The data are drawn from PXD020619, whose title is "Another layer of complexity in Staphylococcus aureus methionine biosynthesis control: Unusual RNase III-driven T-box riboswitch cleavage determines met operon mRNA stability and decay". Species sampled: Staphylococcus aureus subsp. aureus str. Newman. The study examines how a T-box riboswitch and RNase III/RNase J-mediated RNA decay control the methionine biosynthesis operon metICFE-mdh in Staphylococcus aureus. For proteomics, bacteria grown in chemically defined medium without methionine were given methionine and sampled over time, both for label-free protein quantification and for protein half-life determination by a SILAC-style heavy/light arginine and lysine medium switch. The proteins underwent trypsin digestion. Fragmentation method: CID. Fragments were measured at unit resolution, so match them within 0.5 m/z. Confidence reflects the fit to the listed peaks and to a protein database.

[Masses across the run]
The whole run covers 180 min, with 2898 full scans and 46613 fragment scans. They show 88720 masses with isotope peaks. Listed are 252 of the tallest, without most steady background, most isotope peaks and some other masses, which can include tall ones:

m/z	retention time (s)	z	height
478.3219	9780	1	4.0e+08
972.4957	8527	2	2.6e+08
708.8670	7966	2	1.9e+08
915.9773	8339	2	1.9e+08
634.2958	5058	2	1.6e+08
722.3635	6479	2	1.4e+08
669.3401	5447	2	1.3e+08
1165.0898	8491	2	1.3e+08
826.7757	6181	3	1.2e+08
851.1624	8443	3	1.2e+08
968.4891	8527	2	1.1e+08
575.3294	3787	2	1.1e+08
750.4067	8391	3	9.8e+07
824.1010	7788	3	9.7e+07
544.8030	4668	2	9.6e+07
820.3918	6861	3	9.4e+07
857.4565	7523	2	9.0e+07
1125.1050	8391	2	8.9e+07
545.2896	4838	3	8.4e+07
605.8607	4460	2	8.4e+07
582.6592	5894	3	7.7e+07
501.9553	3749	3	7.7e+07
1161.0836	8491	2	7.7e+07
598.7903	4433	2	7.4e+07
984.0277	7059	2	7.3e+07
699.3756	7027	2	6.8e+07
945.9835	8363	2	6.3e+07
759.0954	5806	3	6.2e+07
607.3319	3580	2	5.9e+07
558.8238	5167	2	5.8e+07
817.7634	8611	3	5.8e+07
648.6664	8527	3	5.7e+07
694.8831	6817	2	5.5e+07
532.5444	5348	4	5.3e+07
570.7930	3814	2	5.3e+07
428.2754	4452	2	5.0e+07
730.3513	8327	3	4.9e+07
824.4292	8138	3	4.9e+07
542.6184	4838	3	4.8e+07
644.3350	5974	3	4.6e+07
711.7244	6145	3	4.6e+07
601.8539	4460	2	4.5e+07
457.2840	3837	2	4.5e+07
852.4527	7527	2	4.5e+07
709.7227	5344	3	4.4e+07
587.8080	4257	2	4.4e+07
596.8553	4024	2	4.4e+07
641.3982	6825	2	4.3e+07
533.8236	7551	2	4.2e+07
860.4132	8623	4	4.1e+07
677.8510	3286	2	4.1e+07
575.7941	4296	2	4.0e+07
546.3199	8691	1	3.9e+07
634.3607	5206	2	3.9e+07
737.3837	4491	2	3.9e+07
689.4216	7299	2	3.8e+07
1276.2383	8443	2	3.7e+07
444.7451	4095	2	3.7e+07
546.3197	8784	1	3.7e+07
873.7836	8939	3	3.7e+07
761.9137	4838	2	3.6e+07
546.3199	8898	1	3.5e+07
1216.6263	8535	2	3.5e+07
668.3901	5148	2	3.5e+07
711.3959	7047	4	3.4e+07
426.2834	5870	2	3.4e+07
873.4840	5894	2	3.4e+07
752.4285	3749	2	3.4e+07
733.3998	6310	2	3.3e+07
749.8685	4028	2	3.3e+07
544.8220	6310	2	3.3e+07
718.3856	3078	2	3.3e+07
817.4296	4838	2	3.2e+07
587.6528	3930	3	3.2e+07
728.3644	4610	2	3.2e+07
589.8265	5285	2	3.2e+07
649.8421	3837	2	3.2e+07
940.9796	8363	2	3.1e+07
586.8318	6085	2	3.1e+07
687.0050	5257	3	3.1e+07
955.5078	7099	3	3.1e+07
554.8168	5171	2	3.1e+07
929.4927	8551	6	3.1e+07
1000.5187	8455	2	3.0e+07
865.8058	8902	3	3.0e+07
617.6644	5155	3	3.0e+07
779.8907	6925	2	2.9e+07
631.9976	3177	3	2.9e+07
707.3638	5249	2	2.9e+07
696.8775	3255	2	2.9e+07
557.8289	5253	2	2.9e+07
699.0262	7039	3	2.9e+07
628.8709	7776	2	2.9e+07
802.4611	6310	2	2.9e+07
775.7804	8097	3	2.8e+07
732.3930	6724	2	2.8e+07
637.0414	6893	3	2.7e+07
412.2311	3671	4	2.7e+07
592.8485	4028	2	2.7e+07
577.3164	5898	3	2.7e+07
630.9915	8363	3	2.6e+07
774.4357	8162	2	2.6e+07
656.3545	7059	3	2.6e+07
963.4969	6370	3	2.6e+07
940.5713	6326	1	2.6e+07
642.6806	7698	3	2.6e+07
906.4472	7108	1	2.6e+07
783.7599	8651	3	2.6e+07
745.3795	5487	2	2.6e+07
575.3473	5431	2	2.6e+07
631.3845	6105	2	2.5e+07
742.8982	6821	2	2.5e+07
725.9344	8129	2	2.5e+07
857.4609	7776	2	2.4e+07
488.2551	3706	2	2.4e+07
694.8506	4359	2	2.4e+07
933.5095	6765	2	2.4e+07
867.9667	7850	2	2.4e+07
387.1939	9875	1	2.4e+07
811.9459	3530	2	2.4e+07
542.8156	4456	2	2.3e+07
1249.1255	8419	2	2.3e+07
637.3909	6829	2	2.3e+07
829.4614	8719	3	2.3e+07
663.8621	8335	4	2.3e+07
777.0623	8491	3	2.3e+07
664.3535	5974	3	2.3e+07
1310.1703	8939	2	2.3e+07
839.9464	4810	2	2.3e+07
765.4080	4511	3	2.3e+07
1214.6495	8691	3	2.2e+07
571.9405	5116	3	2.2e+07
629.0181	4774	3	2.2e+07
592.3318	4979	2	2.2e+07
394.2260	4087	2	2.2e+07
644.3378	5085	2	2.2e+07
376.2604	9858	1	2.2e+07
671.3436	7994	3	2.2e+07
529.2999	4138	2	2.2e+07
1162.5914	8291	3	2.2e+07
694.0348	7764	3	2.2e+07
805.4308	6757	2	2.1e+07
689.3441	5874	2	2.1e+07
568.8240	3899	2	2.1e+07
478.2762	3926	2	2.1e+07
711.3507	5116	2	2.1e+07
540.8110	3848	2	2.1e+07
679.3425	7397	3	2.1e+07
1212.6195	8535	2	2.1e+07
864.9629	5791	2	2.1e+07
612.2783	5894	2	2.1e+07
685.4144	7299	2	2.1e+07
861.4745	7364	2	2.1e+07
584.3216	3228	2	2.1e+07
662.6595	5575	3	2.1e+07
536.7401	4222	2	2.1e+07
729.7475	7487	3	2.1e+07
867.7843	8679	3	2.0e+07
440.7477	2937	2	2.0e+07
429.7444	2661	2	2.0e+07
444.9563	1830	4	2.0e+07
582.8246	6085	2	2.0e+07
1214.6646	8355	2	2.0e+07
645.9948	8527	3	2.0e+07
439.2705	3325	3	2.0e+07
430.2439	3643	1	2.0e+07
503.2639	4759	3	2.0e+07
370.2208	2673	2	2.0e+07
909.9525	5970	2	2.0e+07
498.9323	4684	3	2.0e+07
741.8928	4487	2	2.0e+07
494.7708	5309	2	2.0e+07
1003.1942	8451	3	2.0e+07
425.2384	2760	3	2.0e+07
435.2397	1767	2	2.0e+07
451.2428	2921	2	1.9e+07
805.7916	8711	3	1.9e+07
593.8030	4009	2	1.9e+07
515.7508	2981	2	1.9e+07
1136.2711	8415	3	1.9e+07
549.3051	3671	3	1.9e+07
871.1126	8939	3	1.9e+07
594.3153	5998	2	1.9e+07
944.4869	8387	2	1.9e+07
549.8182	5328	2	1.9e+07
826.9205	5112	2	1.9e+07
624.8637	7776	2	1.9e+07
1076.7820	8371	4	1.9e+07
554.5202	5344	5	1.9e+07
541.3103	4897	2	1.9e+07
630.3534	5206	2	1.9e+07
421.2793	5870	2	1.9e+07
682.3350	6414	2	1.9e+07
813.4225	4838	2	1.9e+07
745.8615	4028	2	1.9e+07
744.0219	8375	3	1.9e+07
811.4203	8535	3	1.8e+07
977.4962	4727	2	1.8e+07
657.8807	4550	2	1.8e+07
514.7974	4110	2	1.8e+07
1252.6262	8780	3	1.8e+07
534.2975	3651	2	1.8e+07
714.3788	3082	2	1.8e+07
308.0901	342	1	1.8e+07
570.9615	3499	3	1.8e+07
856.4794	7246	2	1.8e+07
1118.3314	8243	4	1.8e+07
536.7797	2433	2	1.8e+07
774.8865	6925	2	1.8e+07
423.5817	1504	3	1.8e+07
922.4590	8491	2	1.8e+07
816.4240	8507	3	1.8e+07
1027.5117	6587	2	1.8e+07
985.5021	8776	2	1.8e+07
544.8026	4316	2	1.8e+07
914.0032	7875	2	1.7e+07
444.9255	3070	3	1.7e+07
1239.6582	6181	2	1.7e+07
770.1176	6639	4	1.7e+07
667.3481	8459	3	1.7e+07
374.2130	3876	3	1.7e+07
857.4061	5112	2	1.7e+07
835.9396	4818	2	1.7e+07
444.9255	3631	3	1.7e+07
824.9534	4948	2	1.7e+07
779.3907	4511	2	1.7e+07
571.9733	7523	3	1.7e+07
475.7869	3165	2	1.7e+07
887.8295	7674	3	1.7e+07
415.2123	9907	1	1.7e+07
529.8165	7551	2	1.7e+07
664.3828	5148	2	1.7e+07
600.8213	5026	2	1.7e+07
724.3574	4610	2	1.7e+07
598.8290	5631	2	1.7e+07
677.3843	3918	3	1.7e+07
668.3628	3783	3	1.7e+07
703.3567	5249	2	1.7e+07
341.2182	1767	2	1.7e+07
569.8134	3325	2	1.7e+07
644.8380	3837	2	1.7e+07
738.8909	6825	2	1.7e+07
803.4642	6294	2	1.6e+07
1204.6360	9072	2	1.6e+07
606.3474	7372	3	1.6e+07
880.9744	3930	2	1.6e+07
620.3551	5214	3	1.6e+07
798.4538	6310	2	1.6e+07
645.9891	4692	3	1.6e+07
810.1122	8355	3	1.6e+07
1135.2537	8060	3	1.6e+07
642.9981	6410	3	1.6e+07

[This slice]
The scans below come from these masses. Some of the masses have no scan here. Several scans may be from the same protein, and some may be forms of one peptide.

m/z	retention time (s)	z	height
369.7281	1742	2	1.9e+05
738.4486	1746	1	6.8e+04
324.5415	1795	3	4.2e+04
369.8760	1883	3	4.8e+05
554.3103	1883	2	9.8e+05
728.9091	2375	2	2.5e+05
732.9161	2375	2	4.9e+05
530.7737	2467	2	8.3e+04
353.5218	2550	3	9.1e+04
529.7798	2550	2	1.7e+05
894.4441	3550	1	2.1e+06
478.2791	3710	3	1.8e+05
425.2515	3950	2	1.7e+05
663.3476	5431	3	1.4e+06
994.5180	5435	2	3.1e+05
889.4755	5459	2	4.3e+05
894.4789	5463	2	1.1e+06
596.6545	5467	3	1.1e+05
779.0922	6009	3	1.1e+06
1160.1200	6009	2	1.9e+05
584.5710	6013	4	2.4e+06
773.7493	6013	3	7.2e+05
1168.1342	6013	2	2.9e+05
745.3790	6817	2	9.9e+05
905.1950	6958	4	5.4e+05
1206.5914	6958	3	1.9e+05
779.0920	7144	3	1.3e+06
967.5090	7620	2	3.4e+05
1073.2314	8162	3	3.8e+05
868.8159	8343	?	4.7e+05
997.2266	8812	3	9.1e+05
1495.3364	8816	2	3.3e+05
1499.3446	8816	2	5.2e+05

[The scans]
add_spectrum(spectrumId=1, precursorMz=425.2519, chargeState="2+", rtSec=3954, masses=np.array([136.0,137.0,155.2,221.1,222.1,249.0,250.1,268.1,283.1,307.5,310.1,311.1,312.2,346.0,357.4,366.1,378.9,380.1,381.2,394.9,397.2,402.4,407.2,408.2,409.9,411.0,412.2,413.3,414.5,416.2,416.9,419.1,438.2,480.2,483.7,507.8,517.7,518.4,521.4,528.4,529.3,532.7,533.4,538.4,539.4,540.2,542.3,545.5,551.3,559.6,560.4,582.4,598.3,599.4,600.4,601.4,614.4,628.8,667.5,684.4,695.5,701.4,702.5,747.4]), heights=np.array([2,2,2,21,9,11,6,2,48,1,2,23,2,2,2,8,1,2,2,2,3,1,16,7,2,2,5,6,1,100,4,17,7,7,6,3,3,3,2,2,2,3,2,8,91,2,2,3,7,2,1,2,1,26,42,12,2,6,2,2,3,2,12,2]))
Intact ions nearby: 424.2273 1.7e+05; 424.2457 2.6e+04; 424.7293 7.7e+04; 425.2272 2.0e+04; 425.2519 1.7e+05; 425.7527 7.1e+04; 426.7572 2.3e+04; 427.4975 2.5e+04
Assigned peaks:
| m/z | ion |
|---|---|
| 136.0 | imm Y |
| 268.1 | y2 |
| 283.1 | a2 |
| 311.1 | b2 |
| 412.2 | b3 |
| 416.2 | precursor-18^2 |
| 521.4 | y5-18 |
| 539.4 | y5 |
| 582.4 | b5 |
| 684.4 | y6-18 |
| 695.5 | b6 |
| 702.5 | y6 |
Putative IDs:
- FYTGILK(+8) (near certain)
Protein: 5'-methylthioadenosine/S-adenosylhomocysteine nucleosidase (mtnN, A6QHE1)

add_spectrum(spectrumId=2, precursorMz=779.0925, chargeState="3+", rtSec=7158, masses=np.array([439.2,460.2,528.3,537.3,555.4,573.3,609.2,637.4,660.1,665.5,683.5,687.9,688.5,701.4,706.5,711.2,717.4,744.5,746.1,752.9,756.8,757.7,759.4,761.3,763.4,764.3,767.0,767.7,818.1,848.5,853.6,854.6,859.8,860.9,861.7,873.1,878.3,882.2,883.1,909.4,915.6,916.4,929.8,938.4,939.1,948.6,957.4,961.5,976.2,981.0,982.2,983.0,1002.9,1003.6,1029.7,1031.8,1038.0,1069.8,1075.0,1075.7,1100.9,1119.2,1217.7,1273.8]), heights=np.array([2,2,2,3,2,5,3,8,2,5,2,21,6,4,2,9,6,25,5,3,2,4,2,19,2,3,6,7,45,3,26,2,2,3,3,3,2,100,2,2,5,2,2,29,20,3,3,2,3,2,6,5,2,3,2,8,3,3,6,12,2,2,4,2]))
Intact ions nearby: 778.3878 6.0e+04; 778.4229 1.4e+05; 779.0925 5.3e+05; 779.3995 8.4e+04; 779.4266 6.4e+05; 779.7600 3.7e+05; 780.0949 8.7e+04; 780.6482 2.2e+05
Assigned peaks:
| m/z | ion |
|---|---|
| 460.2 | b5 |
| 555.4 | b6-18 |
| 573.3 | b6 |
| 687.9 | y12^2 |
| 701.4 | b8 |
| 711.2 | y20-18^3 |
| 744.5 | y13^2 |
| 818.1 | y14^2 |
| 848.5 | b9 |
| 853.6 | y15^2 |
| 882.2 | y16^2 |
| 938.4 | y17^2 |
| 948.6 | y8 |
| 961.5 | b10 |
| 1031.8 | y19^2 |
| 1273.8 | y11 |
Putative IDs:
- VSSGELGAFITPIDITADK(+8)INR(+10) (near certain)
Protein: Phenylalanine--tRNA ligase beta subunit (pheT, P67040)

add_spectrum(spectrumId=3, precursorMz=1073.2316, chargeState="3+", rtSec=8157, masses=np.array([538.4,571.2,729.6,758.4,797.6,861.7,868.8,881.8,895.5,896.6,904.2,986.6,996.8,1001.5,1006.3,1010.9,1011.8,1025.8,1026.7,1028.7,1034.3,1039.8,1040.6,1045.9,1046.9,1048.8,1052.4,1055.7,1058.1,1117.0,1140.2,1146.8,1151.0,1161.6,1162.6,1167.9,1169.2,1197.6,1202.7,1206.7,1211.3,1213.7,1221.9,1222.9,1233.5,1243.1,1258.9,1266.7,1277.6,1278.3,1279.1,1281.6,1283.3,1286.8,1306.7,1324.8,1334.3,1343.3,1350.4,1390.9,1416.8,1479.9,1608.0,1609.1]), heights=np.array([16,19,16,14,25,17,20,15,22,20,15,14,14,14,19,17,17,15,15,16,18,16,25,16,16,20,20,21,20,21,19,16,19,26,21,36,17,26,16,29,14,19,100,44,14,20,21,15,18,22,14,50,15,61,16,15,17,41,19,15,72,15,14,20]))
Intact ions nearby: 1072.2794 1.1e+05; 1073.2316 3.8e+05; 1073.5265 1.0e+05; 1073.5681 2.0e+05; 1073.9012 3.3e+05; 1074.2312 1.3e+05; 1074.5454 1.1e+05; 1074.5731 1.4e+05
Assigned peaks:
| m/z | ion |
|---|---|
| 571.2 | y5 |
| 797.6 | y7 |
| 1011.8 | y9 |
| 1161.6 | b23^2 |
| 1167.9 | y11 |
| 1211.3 | b24^2 |
| 1258.9 | b25-18^2 |
| 1281.6 | y12 |
| 1608.0 | b16 |
Putative IDs:
- FK(+8)PDVIINTGSAGALDESLNVGDVLISDDVK(+8) (toss-up)
- FK(+8)PDVIINTGSAGALDESLNVGDVIISDDVK(+8) (toss-up)
Protein: 5'-methylthioadenosine/S-adenosylhomocysteine nucleosidase (mtnN, A6QHE1)

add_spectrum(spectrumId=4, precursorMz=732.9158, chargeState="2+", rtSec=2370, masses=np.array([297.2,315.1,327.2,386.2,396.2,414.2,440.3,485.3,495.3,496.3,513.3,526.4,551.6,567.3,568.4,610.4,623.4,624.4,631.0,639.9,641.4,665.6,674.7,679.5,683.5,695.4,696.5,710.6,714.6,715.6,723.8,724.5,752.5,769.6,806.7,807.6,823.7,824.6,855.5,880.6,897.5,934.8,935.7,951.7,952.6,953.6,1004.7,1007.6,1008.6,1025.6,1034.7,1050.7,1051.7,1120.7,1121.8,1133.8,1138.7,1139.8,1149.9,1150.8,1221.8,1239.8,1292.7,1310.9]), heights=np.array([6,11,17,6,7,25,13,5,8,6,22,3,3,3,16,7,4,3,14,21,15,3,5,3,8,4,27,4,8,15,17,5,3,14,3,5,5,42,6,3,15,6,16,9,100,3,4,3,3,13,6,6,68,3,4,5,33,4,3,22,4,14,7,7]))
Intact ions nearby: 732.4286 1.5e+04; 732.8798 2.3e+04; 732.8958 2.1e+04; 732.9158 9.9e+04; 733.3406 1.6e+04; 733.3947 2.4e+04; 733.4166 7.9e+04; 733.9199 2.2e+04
Assigned peaks:
| m/z | ion |
|---|---|
| 297.2 | b3-18 |
| 315.1 | b3 |
| 327.2 | y3 |
| 386.2 | a4 |
| 396.2 | b4-18 |
| 414.2 | b4 |
| 440.3 | y4 |
| 485.3 | a5 |
| 495.3 | b5-18 |
| 513.3 | b5 |
| 526.4 | y9^2 |
| 568.4 | y5 |
| 623.4 | b6-18 |
| 631.0 | y11-18^2 |
| 639.9 | y11^2 |
| 641.4 | b6 |
| 679.5 | y6-17 |
| 683.5 | y12^2 |
| 696.5 | y6 |
| 723.8 | precursor-18^2 |
| 752.5 | b7-17 |
| 769.6 | b7 |
| 824.6 | y7 |
| 880.6 | b8-17 |
| 897.5 | b8 |
| 952.6 | y8 |
| 953.6 | y8 iso1 |
| 1007.6 | b9-18 |
| 1025.6 | b9 |
| 1034.7 | y9-17 |
| 1051.7 | y9 |
| 1120.7 | b10-18 |
| 1121.8 | b10-17 |
| 1138.7 | b10 |
| 1139.8 | b10 iso1 |
| 1150.8 | y10 |
| 1221.8 | b11-18 |
| 1239.8 | b11 |
| 1292.7 | b12-18 |
| 1310.9 | b12 |
Putative IDs:
- VSQVVQQQQLTAK(+8) (near certain)
Protein: 5'-methylthioadenosine/S-adenosylhomocysteine nucleosidase (mtnN, A6QHE1)

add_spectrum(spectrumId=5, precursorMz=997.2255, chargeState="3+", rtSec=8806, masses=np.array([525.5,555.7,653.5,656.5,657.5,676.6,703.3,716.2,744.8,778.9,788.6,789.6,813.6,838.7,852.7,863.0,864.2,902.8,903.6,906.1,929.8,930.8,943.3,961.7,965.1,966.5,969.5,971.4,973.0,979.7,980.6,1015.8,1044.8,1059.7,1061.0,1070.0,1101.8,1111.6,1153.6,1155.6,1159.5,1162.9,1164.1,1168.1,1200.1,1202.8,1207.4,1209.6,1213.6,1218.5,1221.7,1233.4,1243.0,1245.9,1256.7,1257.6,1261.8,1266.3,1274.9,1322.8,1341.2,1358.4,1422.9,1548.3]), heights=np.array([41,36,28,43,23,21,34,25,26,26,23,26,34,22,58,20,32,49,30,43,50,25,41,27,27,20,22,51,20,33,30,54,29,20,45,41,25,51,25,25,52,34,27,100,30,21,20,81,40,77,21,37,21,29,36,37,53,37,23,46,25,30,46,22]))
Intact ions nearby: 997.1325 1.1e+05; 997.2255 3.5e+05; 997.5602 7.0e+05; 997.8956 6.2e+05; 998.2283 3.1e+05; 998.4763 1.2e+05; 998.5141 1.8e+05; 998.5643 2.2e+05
Assigned peaks:
| m/z | ion |
|---|---|
| 555.7 | b6 |
| 656.5 | b7 |
| 657.5 | b7 iso1 |
| 788.6 | y7 |
| 852.7 | b9 |
| 864.2 | b19-18^2 |
| 902.8 | y8 |
| 929.8 | b20-18^2 |
| 1015.8 | y9 |
| 1044.8 | b22^2 |
| 1070.0 | y21^2 |
| 1101.8 | b23^2 |
| 1162.9 | b13 |
| 1164.1 | b13 iso1 |
| 1168.1 | y23^2 |
| 1209.6 | b25^2 |
| 1218.5 | y24^2 |
| 1245.9 | y11 |
| 1274.9 | y25^2 |
Putative IDs:
- EIAGAITPVPGGVGPLTITMVLNNTLLAEK (very likely)
Protein: Bifunctional protein FolD (folD, A6QFS2)

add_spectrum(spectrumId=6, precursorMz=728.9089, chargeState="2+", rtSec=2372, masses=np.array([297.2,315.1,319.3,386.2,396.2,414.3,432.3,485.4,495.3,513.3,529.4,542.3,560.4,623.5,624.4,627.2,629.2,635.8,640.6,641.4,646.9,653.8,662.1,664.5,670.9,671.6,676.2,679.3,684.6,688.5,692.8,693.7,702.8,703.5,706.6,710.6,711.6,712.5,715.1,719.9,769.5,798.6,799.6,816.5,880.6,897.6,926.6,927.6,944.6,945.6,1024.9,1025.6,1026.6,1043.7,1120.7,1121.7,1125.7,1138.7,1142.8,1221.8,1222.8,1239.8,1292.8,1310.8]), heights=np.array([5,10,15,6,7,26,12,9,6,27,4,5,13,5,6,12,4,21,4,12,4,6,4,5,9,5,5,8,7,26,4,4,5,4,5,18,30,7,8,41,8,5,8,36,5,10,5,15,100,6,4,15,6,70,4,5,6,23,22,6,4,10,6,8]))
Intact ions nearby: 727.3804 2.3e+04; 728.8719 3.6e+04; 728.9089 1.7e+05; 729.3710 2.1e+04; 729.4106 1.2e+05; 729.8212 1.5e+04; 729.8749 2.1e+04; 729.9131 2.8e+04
Compared with scan 4, this peptide measures about 8.01 Da lighter. The peaks in common include scan 4's b5, b6, b7, b8, b9, b10, b11 and b12. Moved by the same mass: that scan's y3 to 319.3, y4 to 432.3, y5 to 560.4, y6 to 688.5, y7 to 816.5.
Assigned peaks:
| m/z | ion |
|---|---|
| 297.2 | b3-18 |
| 315.1 | b3 |
| 319.3 | y3 |
| 396.2 | b4-18 |
| 414.3 | b4 |
| 432.3 | y4 |
| 485.4 | a5 |
| 495.3 | b5-18 |
| 513.3 | b5 |
| 542.3 | y5-18 |
| 560.4 | y5 |
| 623.5 | b6-18 |
| 624.4 | b6-17 |
| 627.2 | y11-18^2 |
| 635.8 | y11^2 |
| 641.4 | b6 |
| 679.3 | y12^2 |
| 688.5 | y6 |
| 719.9 | precursor-18^2 |
| 769.5 | b7 |
| 798.6 | y7-18 |
| 799.6 | y7-17 |
| 816.5 | y7 |
| 880.6 | b8-17 |
| 897.6 | b8 |
| 926.6 | y8-18 |
| 927.6 | y8-17 |
| 944.6 | y8 |
| 945.6 | y8 iso1 |
| 1025.6 | b9 |
| 1043.7 | y9 |
| 1120.7 | b10-18 |
| 1121.7 | b10-17 |
| 1125.7 | y10-17 |
| 1138.7 | b10 |
| 1142.8 | y10 |
| 1221.8 | b11-18 |
| 1239.8 | b11 |
| 1292.8 | b12-18 |
| 1310.8 | b12 |
Putative IDs:
- VSQVVQQQQLTAK (near certain)
Protein: 5'-methylthioadenosine/S-adenosylhomocysteine nucleosidase (mtnN, A6QHE1)

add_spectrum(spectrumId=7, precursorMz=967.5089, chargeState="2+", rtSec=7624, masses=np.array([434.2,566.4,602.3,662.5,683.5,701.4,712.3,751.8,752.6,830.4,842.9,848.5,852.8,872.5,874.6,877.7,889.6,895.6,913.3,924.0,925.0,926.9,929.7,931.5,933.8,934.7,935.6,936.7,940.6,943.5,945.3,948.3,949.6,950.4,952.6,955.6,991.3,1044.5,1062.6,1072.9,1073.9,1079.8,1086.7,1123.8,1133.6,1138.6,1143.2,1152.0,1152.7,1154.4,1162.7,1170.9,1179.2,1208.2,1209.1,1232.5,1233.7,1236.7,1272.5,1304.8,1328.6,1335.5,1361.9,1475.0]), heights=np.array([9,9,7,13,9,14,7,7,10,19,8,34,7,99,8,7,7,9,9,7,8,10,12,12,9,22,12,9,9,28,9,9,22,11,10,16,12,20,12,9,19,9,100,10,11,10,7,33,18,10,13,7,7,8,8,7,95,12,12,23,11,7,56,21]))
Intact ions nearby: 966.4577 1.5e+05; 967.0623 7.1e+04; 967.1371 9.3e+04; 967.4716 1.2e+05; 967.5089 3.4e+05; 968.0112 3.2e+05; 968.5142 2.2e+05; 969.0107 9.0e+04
Compared with scan 2, this peptide measures about 401.25 Da lighter. Recurring here: scan 2's b8 and b9. Moved by the same mass: scan 2's y11 to 872.5 (y8 here).
Assigned peaks:
| m/z | ion |
|---|---|
| 434.2 | y4 |
| 602.3 | a7 |
| 662.5 | y6 |
| 683.5 | b8-18 |
| 701.4 | b8 |
| 830.4 | b9-18 |
| 848.5 | b9 |
| 872.5 | y8 |
| 874.6 | y17^2 |
| 943.5 | b10-18 |
| 955.6 | y9-18 |
| 1062.6 | b11 |
| 1086.7 | y10 |
| 1233.7 | y11 |
| 1304.8 | y12 |
| 1361.9 | y13 |
| 1475.0 | y14 |
Putative IDs:
- VSSGELGAFITPIDITADK (near certain)
Protein: Phenylalanine--tRNA ligase beta subunit (pheT, P67040)

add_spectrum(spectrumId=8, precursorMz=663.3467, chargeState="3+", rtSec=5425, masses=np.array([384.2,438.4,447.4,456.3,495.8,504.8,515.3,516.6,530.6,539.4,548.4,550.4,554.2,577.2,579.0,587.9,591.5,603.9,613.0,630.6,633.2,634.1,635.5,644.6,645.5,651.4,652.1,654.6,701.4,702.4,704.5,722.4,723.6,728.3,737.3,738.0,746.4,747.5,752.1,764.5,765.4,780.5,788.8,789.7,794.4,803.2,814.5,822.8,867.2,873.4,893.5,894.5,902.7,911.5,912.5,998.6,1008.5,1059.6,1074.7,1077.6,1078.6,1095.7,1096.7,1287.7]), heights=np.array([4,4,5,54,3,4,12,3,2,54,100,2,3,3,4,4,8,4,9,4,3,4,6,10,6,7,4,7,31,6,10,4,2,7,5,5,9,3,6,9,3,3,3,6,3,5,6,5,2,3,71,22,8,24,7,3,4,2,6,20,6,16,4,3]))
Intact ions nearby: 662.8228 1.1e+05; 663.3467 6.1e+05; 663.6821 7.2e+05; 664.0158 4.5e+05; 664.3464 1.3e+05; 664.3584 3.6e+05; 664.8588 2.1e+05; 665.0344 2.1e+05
Assigned peaks:
| m/z | ion |
|---|---|
| 384.2 | y3 |
| 456.3 | y7^2 |
| 495.8 | b9^2 |
| 515.3 | y4 |
| 539.4 | b10^2 |
| 548.4 | y9^2 |
| 550.4 | b5 |
| 587.9 | b11^2 |
| 613.0 | y10^2 |
| 644.6 | b12^2 |
| 651.4 | b6 |
| 701.4 | y5 |
| 702.4 | y5 iso1 |
| 746.4 | b7-18 |
| 747.5 | b7-18 iso1 |
| 764.5 | b7 |
| 765.4 | b7 iso1 |
| 814.5 | y6 |
| 893.5 | b8 or y7-18 |
| 902.7 | b16^2 |
| 911.5 | y7 |
| 912.5 | y7 iso1 |
| 998.6 | y8 |
| 1059.6 | b10-18 |
| 1077.6 | b10 |
| 1095.7 | y9 |
| 1096.7 | y9 iso1 |
| 1287.7 | b12 |
Putative IDs:
- VVHDVTIEPSPIWMQAR(+10) (near certain)
Protein: Phenylalanine--tRNA ligase beta subunit (pheT, P67040)

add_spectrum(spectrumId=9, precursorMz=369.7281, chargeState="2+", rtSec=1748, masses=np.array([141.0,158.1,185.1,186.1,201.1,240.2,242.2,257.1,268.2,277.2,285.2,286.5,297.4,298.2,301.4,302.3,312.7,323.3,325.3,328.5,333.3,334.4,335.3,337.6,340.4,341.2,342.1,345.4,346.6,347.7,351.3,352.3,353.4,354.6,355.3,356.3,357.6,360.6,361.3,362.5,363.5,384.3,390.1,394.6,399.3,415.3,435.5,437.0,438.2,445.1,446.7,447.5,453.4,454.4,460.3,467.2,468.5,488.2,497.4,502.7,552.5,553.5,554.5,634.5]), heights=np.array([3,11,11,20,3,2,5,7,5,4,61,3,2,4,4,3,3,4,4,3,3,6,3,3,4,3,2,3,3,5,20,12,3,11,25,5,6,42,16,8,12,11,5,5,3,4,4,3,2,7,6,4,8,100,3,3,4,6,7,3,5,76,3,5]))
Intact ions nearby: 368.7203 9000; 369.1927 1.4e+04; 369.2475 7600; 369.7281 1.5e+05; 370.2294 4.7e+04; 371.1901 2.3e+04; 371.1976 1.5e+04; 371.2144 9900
Assigned peaks:
| m/z | ion |
|---|---|
| 158.1 | a2 |
| 185.1 | y1 |
| 186.1 | b2 |
| 242.2 | y2 |
| 268.2 | b3-17 |
| 285.2 | b3 |
| 355.3 | y3 |
| 360.6 | precursor-18^2 |
| 384.3 | b4 |
| 454.4 | y4 |
| 497.4 | b5 |
| 553.5 | y5 |
Putative IDs:
- NAVVIGR(+10) (near certain)
Protein: Bifunctional protein FolD (folD, A6QFS2)

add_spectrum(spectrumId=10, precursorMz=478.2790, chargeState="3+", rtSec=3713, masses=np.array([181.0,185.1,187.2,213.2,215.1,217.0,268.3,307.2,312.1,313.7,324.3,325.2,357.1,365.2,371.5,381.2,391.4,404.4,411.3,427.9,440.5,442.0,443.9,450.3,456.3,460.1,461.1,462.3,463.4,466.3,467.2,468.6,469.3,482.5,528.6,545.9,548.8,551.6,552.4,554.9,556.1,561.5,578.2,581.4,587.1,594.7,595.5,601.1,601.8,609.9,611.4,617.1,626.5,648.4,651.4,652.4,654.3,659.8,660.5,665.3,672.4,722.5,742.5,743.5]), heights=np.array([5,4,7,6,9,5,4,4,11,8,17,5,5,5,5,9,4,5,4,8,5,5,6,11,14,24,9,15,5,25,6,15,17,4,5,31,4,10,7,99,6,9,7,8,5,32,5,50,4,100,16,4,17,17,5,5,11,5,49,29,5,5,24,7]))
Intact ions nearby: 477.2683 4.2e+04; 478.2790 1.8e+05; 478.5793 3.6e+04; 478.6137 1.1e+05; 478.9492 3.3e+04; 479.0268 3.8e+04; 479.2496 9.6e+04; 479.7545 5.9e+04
Assigned peaks:
| m/z | ion |
|---|---|
| 187.2 | a2 |
| 215.1 | b2 |
| 381.2 | y7^2 |
| 391.4 | y3 |
| 456.3 | b4 |
| 462.3 | y4 |
| 463.4 | y4 iso1 |
| 545.9 | y10^2 |
| 561.5 | y5 |
| 609.9 | y11^2 |
| 648.4 | y6 |
| 660.5 | y12^2 |
| 672.4 | b6 |
Putative IDs:
- LTQLSEISVAHVK(+8) (near certain)
Protein: 5'-methylthioadenosine/S-adenosylhomocysteine nucleosidase (mtnN, A6QHE1)

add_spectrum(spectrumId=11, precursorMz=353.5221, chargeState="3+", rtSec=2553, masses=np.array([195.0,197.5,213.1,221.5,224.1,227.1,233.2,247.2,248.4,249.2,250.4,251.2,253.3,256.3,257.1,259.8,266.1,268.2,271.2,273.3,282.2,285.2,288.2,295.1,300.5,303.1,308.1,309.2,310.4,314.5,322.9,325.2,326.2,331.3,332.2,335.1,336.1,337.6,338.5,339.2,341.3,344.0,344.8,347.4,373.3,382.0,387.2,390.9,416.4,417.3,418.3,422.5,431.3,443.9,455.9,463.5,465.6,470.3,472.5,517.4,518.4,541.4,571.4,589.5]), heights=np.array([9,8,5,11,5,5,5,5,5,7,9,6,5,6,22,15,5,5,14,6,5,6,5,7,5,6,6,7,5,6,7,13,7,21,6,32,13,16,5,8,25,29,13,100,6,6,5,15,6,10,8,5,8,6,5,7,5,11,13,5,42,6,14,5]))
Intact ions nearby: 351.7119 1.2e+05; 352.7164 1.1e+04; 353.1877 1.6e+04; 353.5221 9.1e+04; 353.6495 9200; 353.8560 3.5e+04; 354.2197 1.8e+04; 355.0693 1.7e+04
Assigned peaks:
| m/z | ion |
|---|---|
| 224.1 | b2 |
| 259.8 | y4^2 |
| 268.2 | y2 |
| 271.2 | b5^2 |
| 339.2 | b3 |
| 347.4 | precursor-18^3 |
| 431.3 | y3 |
| 470.3 | b4 |
| 518.4 | y4 |
| 541.4 | b5 |
| 589.5 | y5 |
Putative IDs:
- SK(+8)DMASYLK(+8) (near certain)
Protein: Bifunctional protein FolD (folD, A6QFS2)

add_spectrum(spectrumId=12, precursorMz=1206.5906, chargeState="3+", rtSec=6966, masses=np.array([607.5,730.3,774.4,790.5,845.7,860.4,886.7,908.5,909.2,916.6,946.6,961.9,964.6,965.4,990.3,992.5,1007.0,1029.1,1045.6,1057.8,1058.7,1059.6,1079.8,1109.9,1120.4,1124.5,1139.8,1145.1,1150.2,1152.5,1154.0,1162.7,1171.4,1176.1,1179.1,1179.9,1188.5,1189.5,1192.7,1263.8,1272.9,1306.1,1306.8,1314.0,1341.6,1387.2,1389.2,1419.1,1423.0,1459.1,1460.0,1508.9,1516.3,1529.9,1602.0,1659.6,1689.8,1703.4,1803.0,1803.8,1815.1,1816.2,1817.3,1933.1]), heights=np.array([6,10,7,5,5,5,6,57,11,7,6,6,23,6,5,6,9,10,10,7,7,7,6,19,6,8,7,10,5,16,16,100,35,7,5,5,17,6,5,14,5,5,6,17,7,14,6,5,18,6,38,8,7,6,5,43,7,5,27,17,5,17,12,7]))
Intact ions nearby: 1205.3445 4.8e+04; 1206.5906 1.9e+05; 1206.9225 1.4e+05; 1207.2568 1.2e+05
Assigned peaks:
| m/z | ion |
|---|---|
| 607.5 | y5 |
| 774.4 | b7 |
| 908.5 | y16^2 |
| 964.6 | a9 |
| 992.5 | b9 |
| 1029.1 | y18^2 |
| 1045.6 | y9 |
| 1057.8 | y19^2 |
| 1152.5 | y31^3 |
| 1192.7 | y10 |
| 1263.8 | y11 |
| 1314.0 | y23^2 |
| 1341.6 | b12 |
| 1387.2 | y24^2 |
| 1423.0 | y25^2 |
| 1460.0 | y13 |
| 1508.9 | y27^2 |
| 1602.0 | y29^2 |
| 1659.6 | y30^2 |
| 1689.8 | b15 |
| 1803.0 | b16 |
| 1803.8 | b16 iso1 |
| 1816.2 | y16 |
| 1817.3 | y16 iso1 |
Putative IDs:
- YHDADATAFGYEYGQIPQMPVAFQSSK(+8)PLIEK(+8) (near certain)
Protein: 5'-methylthioadenosine/S-adenosylhomocysteine nucleosidase (mtnN, A6QHE1)

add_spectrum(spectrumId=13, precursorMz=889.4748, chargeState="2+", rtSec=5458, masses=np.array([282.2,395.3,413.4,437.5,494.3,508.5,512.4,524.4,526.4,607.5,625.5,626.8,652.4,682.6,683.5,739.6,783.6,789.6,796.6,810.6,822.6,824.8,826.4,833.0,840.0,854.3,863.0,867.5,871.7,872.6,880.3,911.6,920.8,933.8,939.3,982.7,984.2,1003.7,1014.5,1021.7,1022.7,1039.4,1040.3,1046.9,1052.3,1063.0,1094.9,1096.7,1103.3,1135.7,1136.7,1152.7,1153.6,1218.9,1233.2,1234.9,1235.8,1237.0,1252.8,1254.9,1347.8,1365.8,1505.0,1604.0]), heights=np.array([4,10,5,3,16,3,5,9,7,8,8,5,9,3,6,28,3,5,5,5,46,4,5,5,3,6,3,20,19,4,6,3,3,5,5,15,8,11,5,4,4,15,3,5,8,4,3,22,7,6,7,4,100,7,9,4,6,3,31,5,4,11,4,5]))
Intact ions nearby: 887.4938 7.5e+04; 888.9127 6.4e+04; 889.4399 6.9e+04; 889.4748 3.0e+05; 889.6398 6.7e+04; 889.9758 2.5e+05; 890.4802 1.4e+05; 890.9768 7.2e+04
Assigned peaks:
| m/z | ion |
|---|---|
| 395.3 | b4-18 |
| 413.4 | b4 |
| 437.5 | y3 |
| 508.5 | b5-18 |
| 524.4 | y4 |
| 526.4 | b5 |
| 607.5 | b6-18 |
| 625.5 | b6 |
| 652.4 | y5 |
| 682.6 | b7 |
| 683.5 | y13^2 |
| 739.6 | y6 |
| 789.6 | y15^2 |
| 796.6 | b8 |
| 810.6 | y7 |
| 833.0 | y16^2 |
| 867.5 | y8 |
| 911.6 | b9 |
| 982.7 | y9 |
| 1021.7 | b11-18 |
| 1022.7 | b11-17 |
| 1096.7 | y10 |
| 1135.7 | y11-18 |
| 1153.6 | y11 |
| 1235.8 | y12-17 |
| 1237.0 | y12-17 iso1 |
| 1252.8 | y12 |
| 1254.9 | b13 |
| 1347.8 | y13-18 |
| 1365.8 | y13 |
| 1505.0 | b15 |
| 1604.0 | b16 |
Putative IDs:
- LSVILVGNDGASQSYVR (near certain)
Protein: Bifunctional protein FolD (folD, A6QFS2)

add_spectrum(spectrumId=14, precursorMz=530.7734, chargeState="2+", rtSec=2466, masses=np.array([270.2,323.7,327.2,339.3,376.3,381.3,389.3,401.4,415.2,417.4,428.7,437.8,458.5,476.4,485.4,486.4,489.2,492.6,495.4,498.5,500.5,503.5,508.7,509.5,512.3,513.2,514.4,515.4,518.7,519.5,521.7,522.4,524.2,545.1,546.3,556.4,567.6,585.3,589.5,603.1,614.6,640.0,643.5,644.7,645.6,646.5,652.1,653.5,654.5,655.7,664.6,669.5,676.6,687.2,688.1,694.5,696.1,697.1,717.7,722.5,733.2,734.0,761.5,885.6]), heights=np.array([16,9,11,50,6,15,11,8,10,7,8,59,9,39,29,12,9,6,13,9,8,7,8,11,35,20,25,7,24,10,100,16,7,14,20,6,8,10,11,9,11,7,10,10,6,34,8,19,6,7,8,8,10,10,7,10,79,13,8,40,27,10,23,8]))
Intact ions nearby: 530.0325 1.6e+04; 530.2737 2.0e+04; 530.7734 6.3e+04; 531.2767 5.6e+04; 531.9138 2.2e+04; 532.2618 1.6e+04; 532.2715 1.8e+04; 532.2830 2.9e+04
Assigned peaks:
| m/z | ion |
|---|---|
| 339.3 | y3 |
| 381.3 | y7^2 |
| 415.2 | b4 |
| 437.8 | y8^2 |
| 476.4 | y4 |
| 495.4 | y9^2 |
| 521.7 | precursor-18^2 |
| 585.3 | b6 |
| 589.5 | y5 |
| 646.5 | y6 |
| 694.5 | a7 |
| 722.5 | b7 |
| 761.5 | y7 |
Putative IDs:
- ADIDGLHPGR(+10) (near certain)
Protein: Phenylalanine--tRNA ligase beta subunit (pheT, P67040)

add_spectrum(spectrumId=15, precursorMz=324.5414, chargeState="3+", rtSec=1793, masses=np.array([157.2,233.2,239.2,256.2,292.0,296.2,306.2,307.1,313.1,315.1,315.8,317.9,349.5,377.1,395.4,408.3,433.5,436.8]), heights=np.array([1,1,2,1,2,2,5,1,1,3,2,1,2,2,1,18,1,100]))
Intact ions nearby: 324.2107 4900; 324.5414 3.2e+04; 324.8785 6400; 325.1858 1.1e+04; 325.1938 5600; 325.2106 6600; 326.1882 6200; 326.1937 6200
Assigned peaks:
| m/z | ion |
|---|---|
| 408.3 | y8^2 |
| 436.8 | y9^2 |
Putative IDs:
- VGGR(+10)LPGGIK(+8) (toss-up)
Protein: Phenylalanine--tRNA ligase beta subunit (pheT, P67040), if the peptide is right

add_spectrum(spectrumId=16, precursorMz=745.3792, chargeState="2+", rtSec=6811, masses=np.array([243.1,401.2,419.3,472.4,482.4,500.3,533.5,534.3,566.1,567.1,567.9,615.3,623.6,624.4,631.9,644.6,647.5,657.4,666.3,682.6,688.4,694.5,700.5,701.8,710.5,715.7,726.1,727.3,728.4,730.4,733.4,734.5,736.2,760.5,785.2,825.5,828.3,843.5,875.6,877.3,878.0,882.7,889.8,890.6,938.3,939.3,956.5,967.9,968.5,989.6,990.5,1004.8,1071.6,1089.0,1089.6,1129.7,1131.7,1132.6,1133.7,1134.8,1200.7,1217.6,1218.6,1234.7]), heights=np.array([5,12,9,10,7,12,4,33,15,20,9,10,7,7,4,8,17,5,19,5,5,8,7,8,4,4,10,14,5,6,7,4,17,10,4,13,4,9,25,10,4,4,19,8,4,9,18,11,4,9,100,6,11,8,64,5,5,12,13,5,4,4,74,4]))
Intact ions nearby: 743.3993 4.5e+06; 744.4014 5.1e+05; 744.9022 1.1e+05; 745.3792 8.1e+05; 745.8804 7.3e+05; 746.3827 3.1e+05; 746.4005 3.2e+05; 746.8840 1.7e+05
Assigned peaks:
| m/z | ion |
|---|---|
| 401.2 | b4 |
| 419.3 | y3 |
| 472.4 | a5 |
| 482.4 | b5-18 |
| 500.3 | b5 |
| 534.3 | y4 |
| 615.3 | b6 |
| 647.5 | y5 |
| 657.4 | y11-18^2 |
| 666.3 | y11^2 |
| 730.4 | b7 |
| 760.5 | y6 |
| 825.5 | b8-18 |
| 843.5 | b8 |
| 875.6 | y7 |
| 956.5 | b9 |
| 990.5 | y8 |
| 1071.6 | b10 |
| 1089.6 | y9 |
| 1200.7 | y10-18 |
| 1217.6 | b11-17 |
| 1218.6 | y10 |
| 1234.7 | b11 |
Putative IDs:
- TGIEVDDLIDYTK(+8) (near certain)
Protein: Phenylalanine--tRNA ligase beta subunit (pheT, P67040)

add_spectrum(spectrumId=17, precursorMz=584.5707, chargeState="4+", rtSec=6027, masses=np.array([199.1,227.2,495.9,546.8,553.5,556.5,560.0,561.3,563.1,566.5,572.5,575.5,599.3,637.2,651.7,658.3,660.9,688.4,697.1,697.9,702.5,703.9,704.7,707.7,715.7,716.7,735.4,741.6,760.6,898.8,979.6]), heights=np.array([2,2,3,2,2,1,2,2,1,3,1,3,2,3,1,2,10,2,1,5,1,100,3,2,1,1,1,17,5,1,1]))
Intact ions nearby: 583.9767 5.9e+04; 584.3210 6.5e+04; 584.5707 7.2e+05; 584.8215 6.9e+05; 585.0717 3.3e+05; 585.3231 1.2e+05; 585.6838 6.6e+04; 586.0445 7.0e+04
Assigned peaks:
| m/z | ion |
|---|---|
| 227.2 | b2 |
| 495.9 | y9^2 |
| 566.5 | b10^2 |
| 697.9 | y19-18^3 |
| 703.9 | y19^3 |
| 741.6 | y20^3 |
Putative IDs:
- ILEAINPEK(+8)DVDGFHPINIGK(+8) (near certain)
Protein: Bifunctional protein FolD (folD, A6QFS2)

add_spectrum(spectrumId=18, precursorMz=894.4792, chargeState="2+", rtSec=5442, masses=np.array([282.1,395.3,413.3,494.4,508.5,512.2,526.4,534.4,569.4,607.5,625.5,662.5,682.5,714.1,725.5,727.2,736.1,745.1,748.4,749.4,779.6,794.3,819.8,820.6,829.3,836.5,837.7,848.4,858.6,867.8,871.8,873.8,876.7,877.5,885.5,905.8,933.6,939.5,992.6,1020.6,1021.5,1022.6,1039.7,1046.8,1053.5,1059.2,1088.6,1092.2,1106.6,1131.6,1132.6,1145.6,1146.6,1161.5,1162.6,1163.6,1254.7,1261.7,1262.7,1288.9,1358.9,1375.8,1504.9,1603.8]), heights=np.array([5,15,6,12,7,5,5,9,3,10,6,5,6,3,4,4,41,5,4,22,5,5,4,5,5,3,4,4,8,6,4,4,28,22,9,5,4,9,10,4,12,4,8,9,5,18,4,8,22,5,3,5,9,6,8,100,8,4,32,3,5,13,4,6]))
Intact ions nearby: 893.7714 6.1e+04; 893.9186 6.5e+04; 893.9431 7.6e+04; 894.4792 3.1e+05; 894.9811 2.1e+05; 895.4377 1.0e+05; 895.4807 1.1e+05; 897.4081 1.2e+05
Relative to scan 13, this peptide measures about 10.01 Da heavier. Recurring here: scan 13's b4, b5, b6, b7, b13, b15 and b16. Moved by the same mass: scan 13's y4 to 534.4, y5 to 662.5, y6 to 749.4, y7 to 820.6, y8 to 877.5.
Assigned peaks:
| m/z | ion |
|---|---|
| 395.3 | b4-18 |
| 413.3 | b4 |
| 508.5 | b5-18 |
| 526.4 | b5 |
| 534.4 | y4 |
| 607.5 | b6-18 |
| 625.5 | b6 |
| 662.5 | y5 |
| 682.5 | b7 |
| 736.1 | y14-18^2 |
| 745.1 | y14^2 |
| 749.4 | y6 |
| 779.6 | b8-17 |
| 820.6 | y7 |
| 877.5 | y8 |
| 885.5 | precursor-18^2 |
| 992.6 | y9 |
| 1021.5 | b11-18 |
| 1039.7 | b11 |
| 1088.6 | y10-18 |
| 1106.6 | y10 |
| 1145.6 | y11-18 |
| 1146.6 | y11-17 |
| 1163.6 | y11 |
| 1254.7 | b13 |
| 1262.7 | y12 |
| 1375.8 | y13 |
| 1504.9 | b15 |
| 1603.8 | b16 |
Putative IDs:
- LSVILVGNDGASQSYVR(+10) (near certain)
Protein: Bifunctional protein FolD (folD, A6QFS2)

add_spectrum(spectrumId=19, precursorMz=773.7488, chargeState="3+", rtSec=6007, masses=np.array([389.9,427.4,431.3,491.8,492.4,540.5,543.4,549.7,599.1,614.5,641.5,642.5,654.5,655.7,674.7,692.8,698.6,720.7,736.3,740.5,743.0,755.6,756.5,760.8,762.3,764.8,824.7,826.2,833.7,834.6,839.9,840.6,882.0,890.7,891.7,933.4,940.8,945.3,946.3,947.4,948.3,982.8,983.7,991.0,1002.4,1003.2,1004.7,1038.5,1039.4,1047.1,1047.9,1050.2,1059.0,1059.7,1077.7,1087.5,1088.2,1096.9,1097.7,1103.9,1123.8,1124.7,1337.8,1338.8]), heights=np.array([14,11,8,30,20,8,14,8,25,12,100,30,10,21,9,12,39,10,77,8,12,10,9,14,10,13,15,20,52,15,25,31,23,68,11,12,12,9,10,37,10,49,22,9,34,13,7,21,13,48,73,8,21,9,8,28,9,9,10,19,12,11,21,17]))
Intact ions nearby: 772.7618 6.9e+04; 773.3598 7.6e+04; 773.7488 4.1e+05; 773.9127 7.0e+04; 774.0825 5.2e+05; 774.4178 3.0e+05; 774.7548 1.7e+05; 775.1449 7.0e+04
Assigned peaks:
| m/z | ion |
|---|---|
| 389.9 | y7^2 |
| 427.4 | b4 |
| 431.3 | y4 |
| 540.5 | b5 |
| 549.7 | y10^2 |
| 599.1 | y11^2 |
| 641.5 | y6 |
| 642.5 | y6 iso1 |
| 654.5 | b6 |
| 720.7 | y13^2 |
| 736.3 | y20^3 |
| 833.7 | y15^2 |
| 839.9 | b15^2 |
| 890.7 | y16^2 |
| 945.3 | b17^2 |
| 947.4 | y17^2 |
| 982.8 | y9 or y18^2 |
| 1002.4 | b18^2 |
| 1047.1 | y19^2 |
| 1059.0 | b19^2 |
| 1087.5 | b20^2 |
| 1097.7 | y10 |
| 1103.9 | y20^2 |
| 1123.8 | b10 |
| 1337.8 | b12 |
| 1338.8 | b12 iso1 |
Putative IDs:
- ILEAINPEKDVDGFHPINIGK (near certain)
Protein: Bifunctional protein FolD (folD, A6QFS2)

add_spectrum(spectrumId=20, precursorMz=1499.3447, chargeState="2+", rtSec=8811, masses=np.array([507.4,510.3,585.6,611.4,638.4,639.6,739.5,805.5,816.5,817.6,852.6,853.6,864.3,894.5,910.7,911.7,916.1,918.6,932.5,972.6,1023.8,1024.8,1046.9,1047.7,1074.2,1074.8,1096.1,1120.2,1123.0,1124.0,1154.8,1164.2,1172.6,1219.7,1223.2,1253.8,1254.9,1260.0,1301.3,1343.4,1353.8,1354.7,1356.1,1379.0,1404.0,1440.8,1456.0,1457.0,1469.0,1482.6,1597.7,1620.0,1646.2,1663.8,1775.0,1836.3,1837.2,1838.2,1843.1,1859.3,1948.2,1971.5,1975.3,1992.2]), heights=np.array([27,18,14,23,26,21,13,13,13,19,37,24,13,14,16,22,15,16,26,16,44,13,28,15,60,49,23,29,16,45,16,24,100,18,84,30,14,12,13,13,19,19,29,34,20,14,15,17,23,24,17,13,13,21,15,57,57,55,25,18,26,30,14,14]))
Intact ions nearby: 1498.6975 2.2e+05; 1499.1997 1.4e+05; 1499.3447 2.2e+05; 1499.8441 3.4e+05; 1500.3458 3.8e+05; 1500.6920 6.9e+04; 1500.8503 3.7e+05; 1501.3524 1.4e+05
Against scan 5, this peptide measures about 8.02 Da heavier. The peaks in common include scan 5's b9. Moved by the same mass: scan 5's y8 to 910.7, y9 to 1023.8, y11 to 1253.8.
Assigned peaks:
| m/z | ion |
|---|---|
| 638.4 | b7-18 |
| 852.6 | b9 |
| 853.6 | b9 iso1 |
| 910.7 | y8 |
| 918.6 | y17^2 |
| 1023.8 | y9 |
| 1024.8 | y9 iso1 |
| 1219.7 | b14 |
| 1253.8 | y11 |
| 1254.9 | y11 iso1 |
| 1354.7 | y12 |
| 1836.3 | y17 |
| 1837.2 | y17 iso1 |
| 1975.3 | b21 |
| 1992.2 | y19 |
Putative IDs:
- EIAGAITPVPGGVGPLTITMVLNNTLLAEK(+8) (likely)
Protein: Bifunctional protein FolD (folD, A6QFS2), if the peptide is right

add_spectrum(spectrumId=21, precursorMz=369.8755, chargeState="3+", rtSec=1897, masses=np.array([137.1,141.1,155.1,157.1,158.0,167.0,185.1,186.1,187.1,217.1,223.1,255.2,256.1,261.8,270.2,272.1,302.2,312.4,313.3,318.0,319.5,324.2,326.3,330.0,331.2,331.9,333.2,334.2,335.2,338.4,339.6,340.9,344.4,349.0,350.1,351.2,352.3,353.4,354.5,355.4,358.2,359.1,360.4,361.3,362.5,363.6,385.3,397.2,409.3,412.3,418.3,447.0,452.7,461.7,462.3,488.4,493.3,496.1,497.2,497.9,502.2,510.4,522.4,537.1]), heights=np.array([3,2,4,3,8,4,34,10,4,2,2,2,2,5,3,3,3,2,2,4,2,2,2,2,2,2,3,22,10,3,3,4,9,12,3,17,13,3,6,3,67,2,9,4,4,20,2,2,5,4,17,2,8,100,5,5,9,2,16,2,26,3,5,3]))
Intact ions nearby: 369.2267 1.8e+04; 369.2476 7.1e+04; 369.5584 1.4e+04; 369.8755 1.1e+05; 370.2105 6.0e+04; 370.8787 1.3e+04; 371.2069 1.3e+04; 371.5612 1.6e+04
Assigned peaks:
| m/z | ion |
|---|---|
| 185.1 | y1 |
| 272.1 | y2 |
| 418.3 | y7^2 |
| 461.7 | y8^2 |
| 497.2 | y9^2 |
| 522.4 | y4 |
Putative IDs:
- NASVTILHSR(+10) (near certain)
Protein: Bifunctional protein FolD (folD, A6QFS2)

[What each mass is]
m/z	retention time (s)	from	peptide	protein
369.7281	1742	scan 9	NAVVIGR(+10)	folD
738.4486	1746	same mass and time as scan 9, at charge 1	NAVVIGR(+10)	folD
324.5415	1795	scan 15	VGGR(+10)LPGGIK(+8) (uncertain)	pheT, if the peptide is right
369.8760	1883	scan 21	NASVTILHSR(+10)	folD
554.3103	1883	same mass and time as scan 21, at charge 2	NASVTILHSR(+10)	folD
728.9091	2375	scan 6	VSQVVQQQQLTAK	mtnN
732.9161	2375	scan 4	VSQVVQQQQLTAK(+8)	mtnN
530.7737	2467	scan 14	ADIDGLHPGR(+10)	pheT
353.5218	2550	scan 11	SK(+8)DMASYLK(+8)	folD
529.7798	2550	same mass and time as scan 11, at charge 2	SK(+8)DMASYLK(+8)	folD
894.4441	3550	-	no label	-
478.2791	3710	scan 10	LTQLSEISVAHVK(+8)	mtnN
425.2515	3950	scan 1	FYTGILK(+8)	mtnN
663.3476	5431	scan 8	VVHDVTIEPSPIWMQAR(+10)	pheT
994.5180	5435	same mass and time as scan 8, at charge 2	VVHDVTIEPSPIWMQAR(+10)	pheT
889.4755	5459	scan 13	LSVILVGNDGASQSYVR	folD
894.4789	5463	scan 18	LSVILVGNDGASQSYVR(+10)	folD
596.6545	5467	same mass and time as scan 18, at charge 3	LSVILVGNDGASQSYVR(+10)	folD
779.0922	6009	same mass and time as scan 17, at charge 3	ILEAINPEK(+8)DVDGFHPINIGK(+8)	folD
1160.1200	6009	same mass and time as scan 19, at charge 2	ILEAINPEKDVDGFHPINIGK	folD
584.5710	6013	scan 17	ILEAINPEK(+8)DVDGFHPINIGK(+8)	folD
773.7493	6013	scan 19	ILEAINPEKDVDGFHPINIGK	folD
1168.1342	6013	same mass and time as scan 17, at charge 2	ILEAINPEK(+8)DVDGFHPINIGK(+8)	folD
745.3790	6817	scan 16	TGIEVDDLIDYTK(+8)	pheT
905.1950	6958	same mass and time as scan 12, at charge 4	YHDADATAFGYEYGQIPQMPVAFQSSK(+8)PLIEK(+8)	mtnN
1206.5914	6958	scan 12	YHDADATAFGYEYGQIPQMPVAFQSSK(+8)PLIEK(+8)	mtnN
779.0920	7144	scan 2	VSSGELGAFITPIDITADK(+8)INR(+10)	pheT
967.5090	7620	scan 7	VSSGELGAFITPIDITADK	pheT
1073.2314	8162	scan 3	FK(+8)PDVIINTGSAGALDESLNVGDVLISDDVK(+8) (I or L uncertain)	mtnN
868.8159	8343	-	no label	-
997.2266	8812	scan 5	EIAGAITPVPGGVGPLTITMVLNNTLLAEK	folD
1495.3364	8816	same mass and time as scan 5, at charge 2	EIAGAITPVPGGVGPLTITMVLNNTLLAEK	folD
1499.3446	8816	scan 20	EIAGAITPVPGGVGPLTITMVLNNTLLAEK(+8) (uncertain)	folD, if the peptide is right

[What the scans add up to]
- Scans 1, 3, 4, 6, 10 and 12: 5 peptides of 5'-methylthioadenosine/S-adenosylhomocysteine nucleosidase (mtnN, A6QHE1). These scans cover residues 19-38 and 65-140 of its 228 residues.
- Scans 2, 7, 8, 14 and 16: 5 peptides of Phenylalanine--tRNA ligase beta subunit (pheT, P67040). These scans cover residues 28-40, 228-244, 401-422 and 645-654 of its 800 residues. Scan 15 may belong here too.
- Scans 5, 9, 11, 13, 17, 18, 19 and 21: 6 peptides of Bifunctional protein FolD (folD, A6QFS2). These scans cover residues 35-51, 109-129, 160-166, 182-200 and 250-279 of its 286 residues. Scan 20 may belong here too.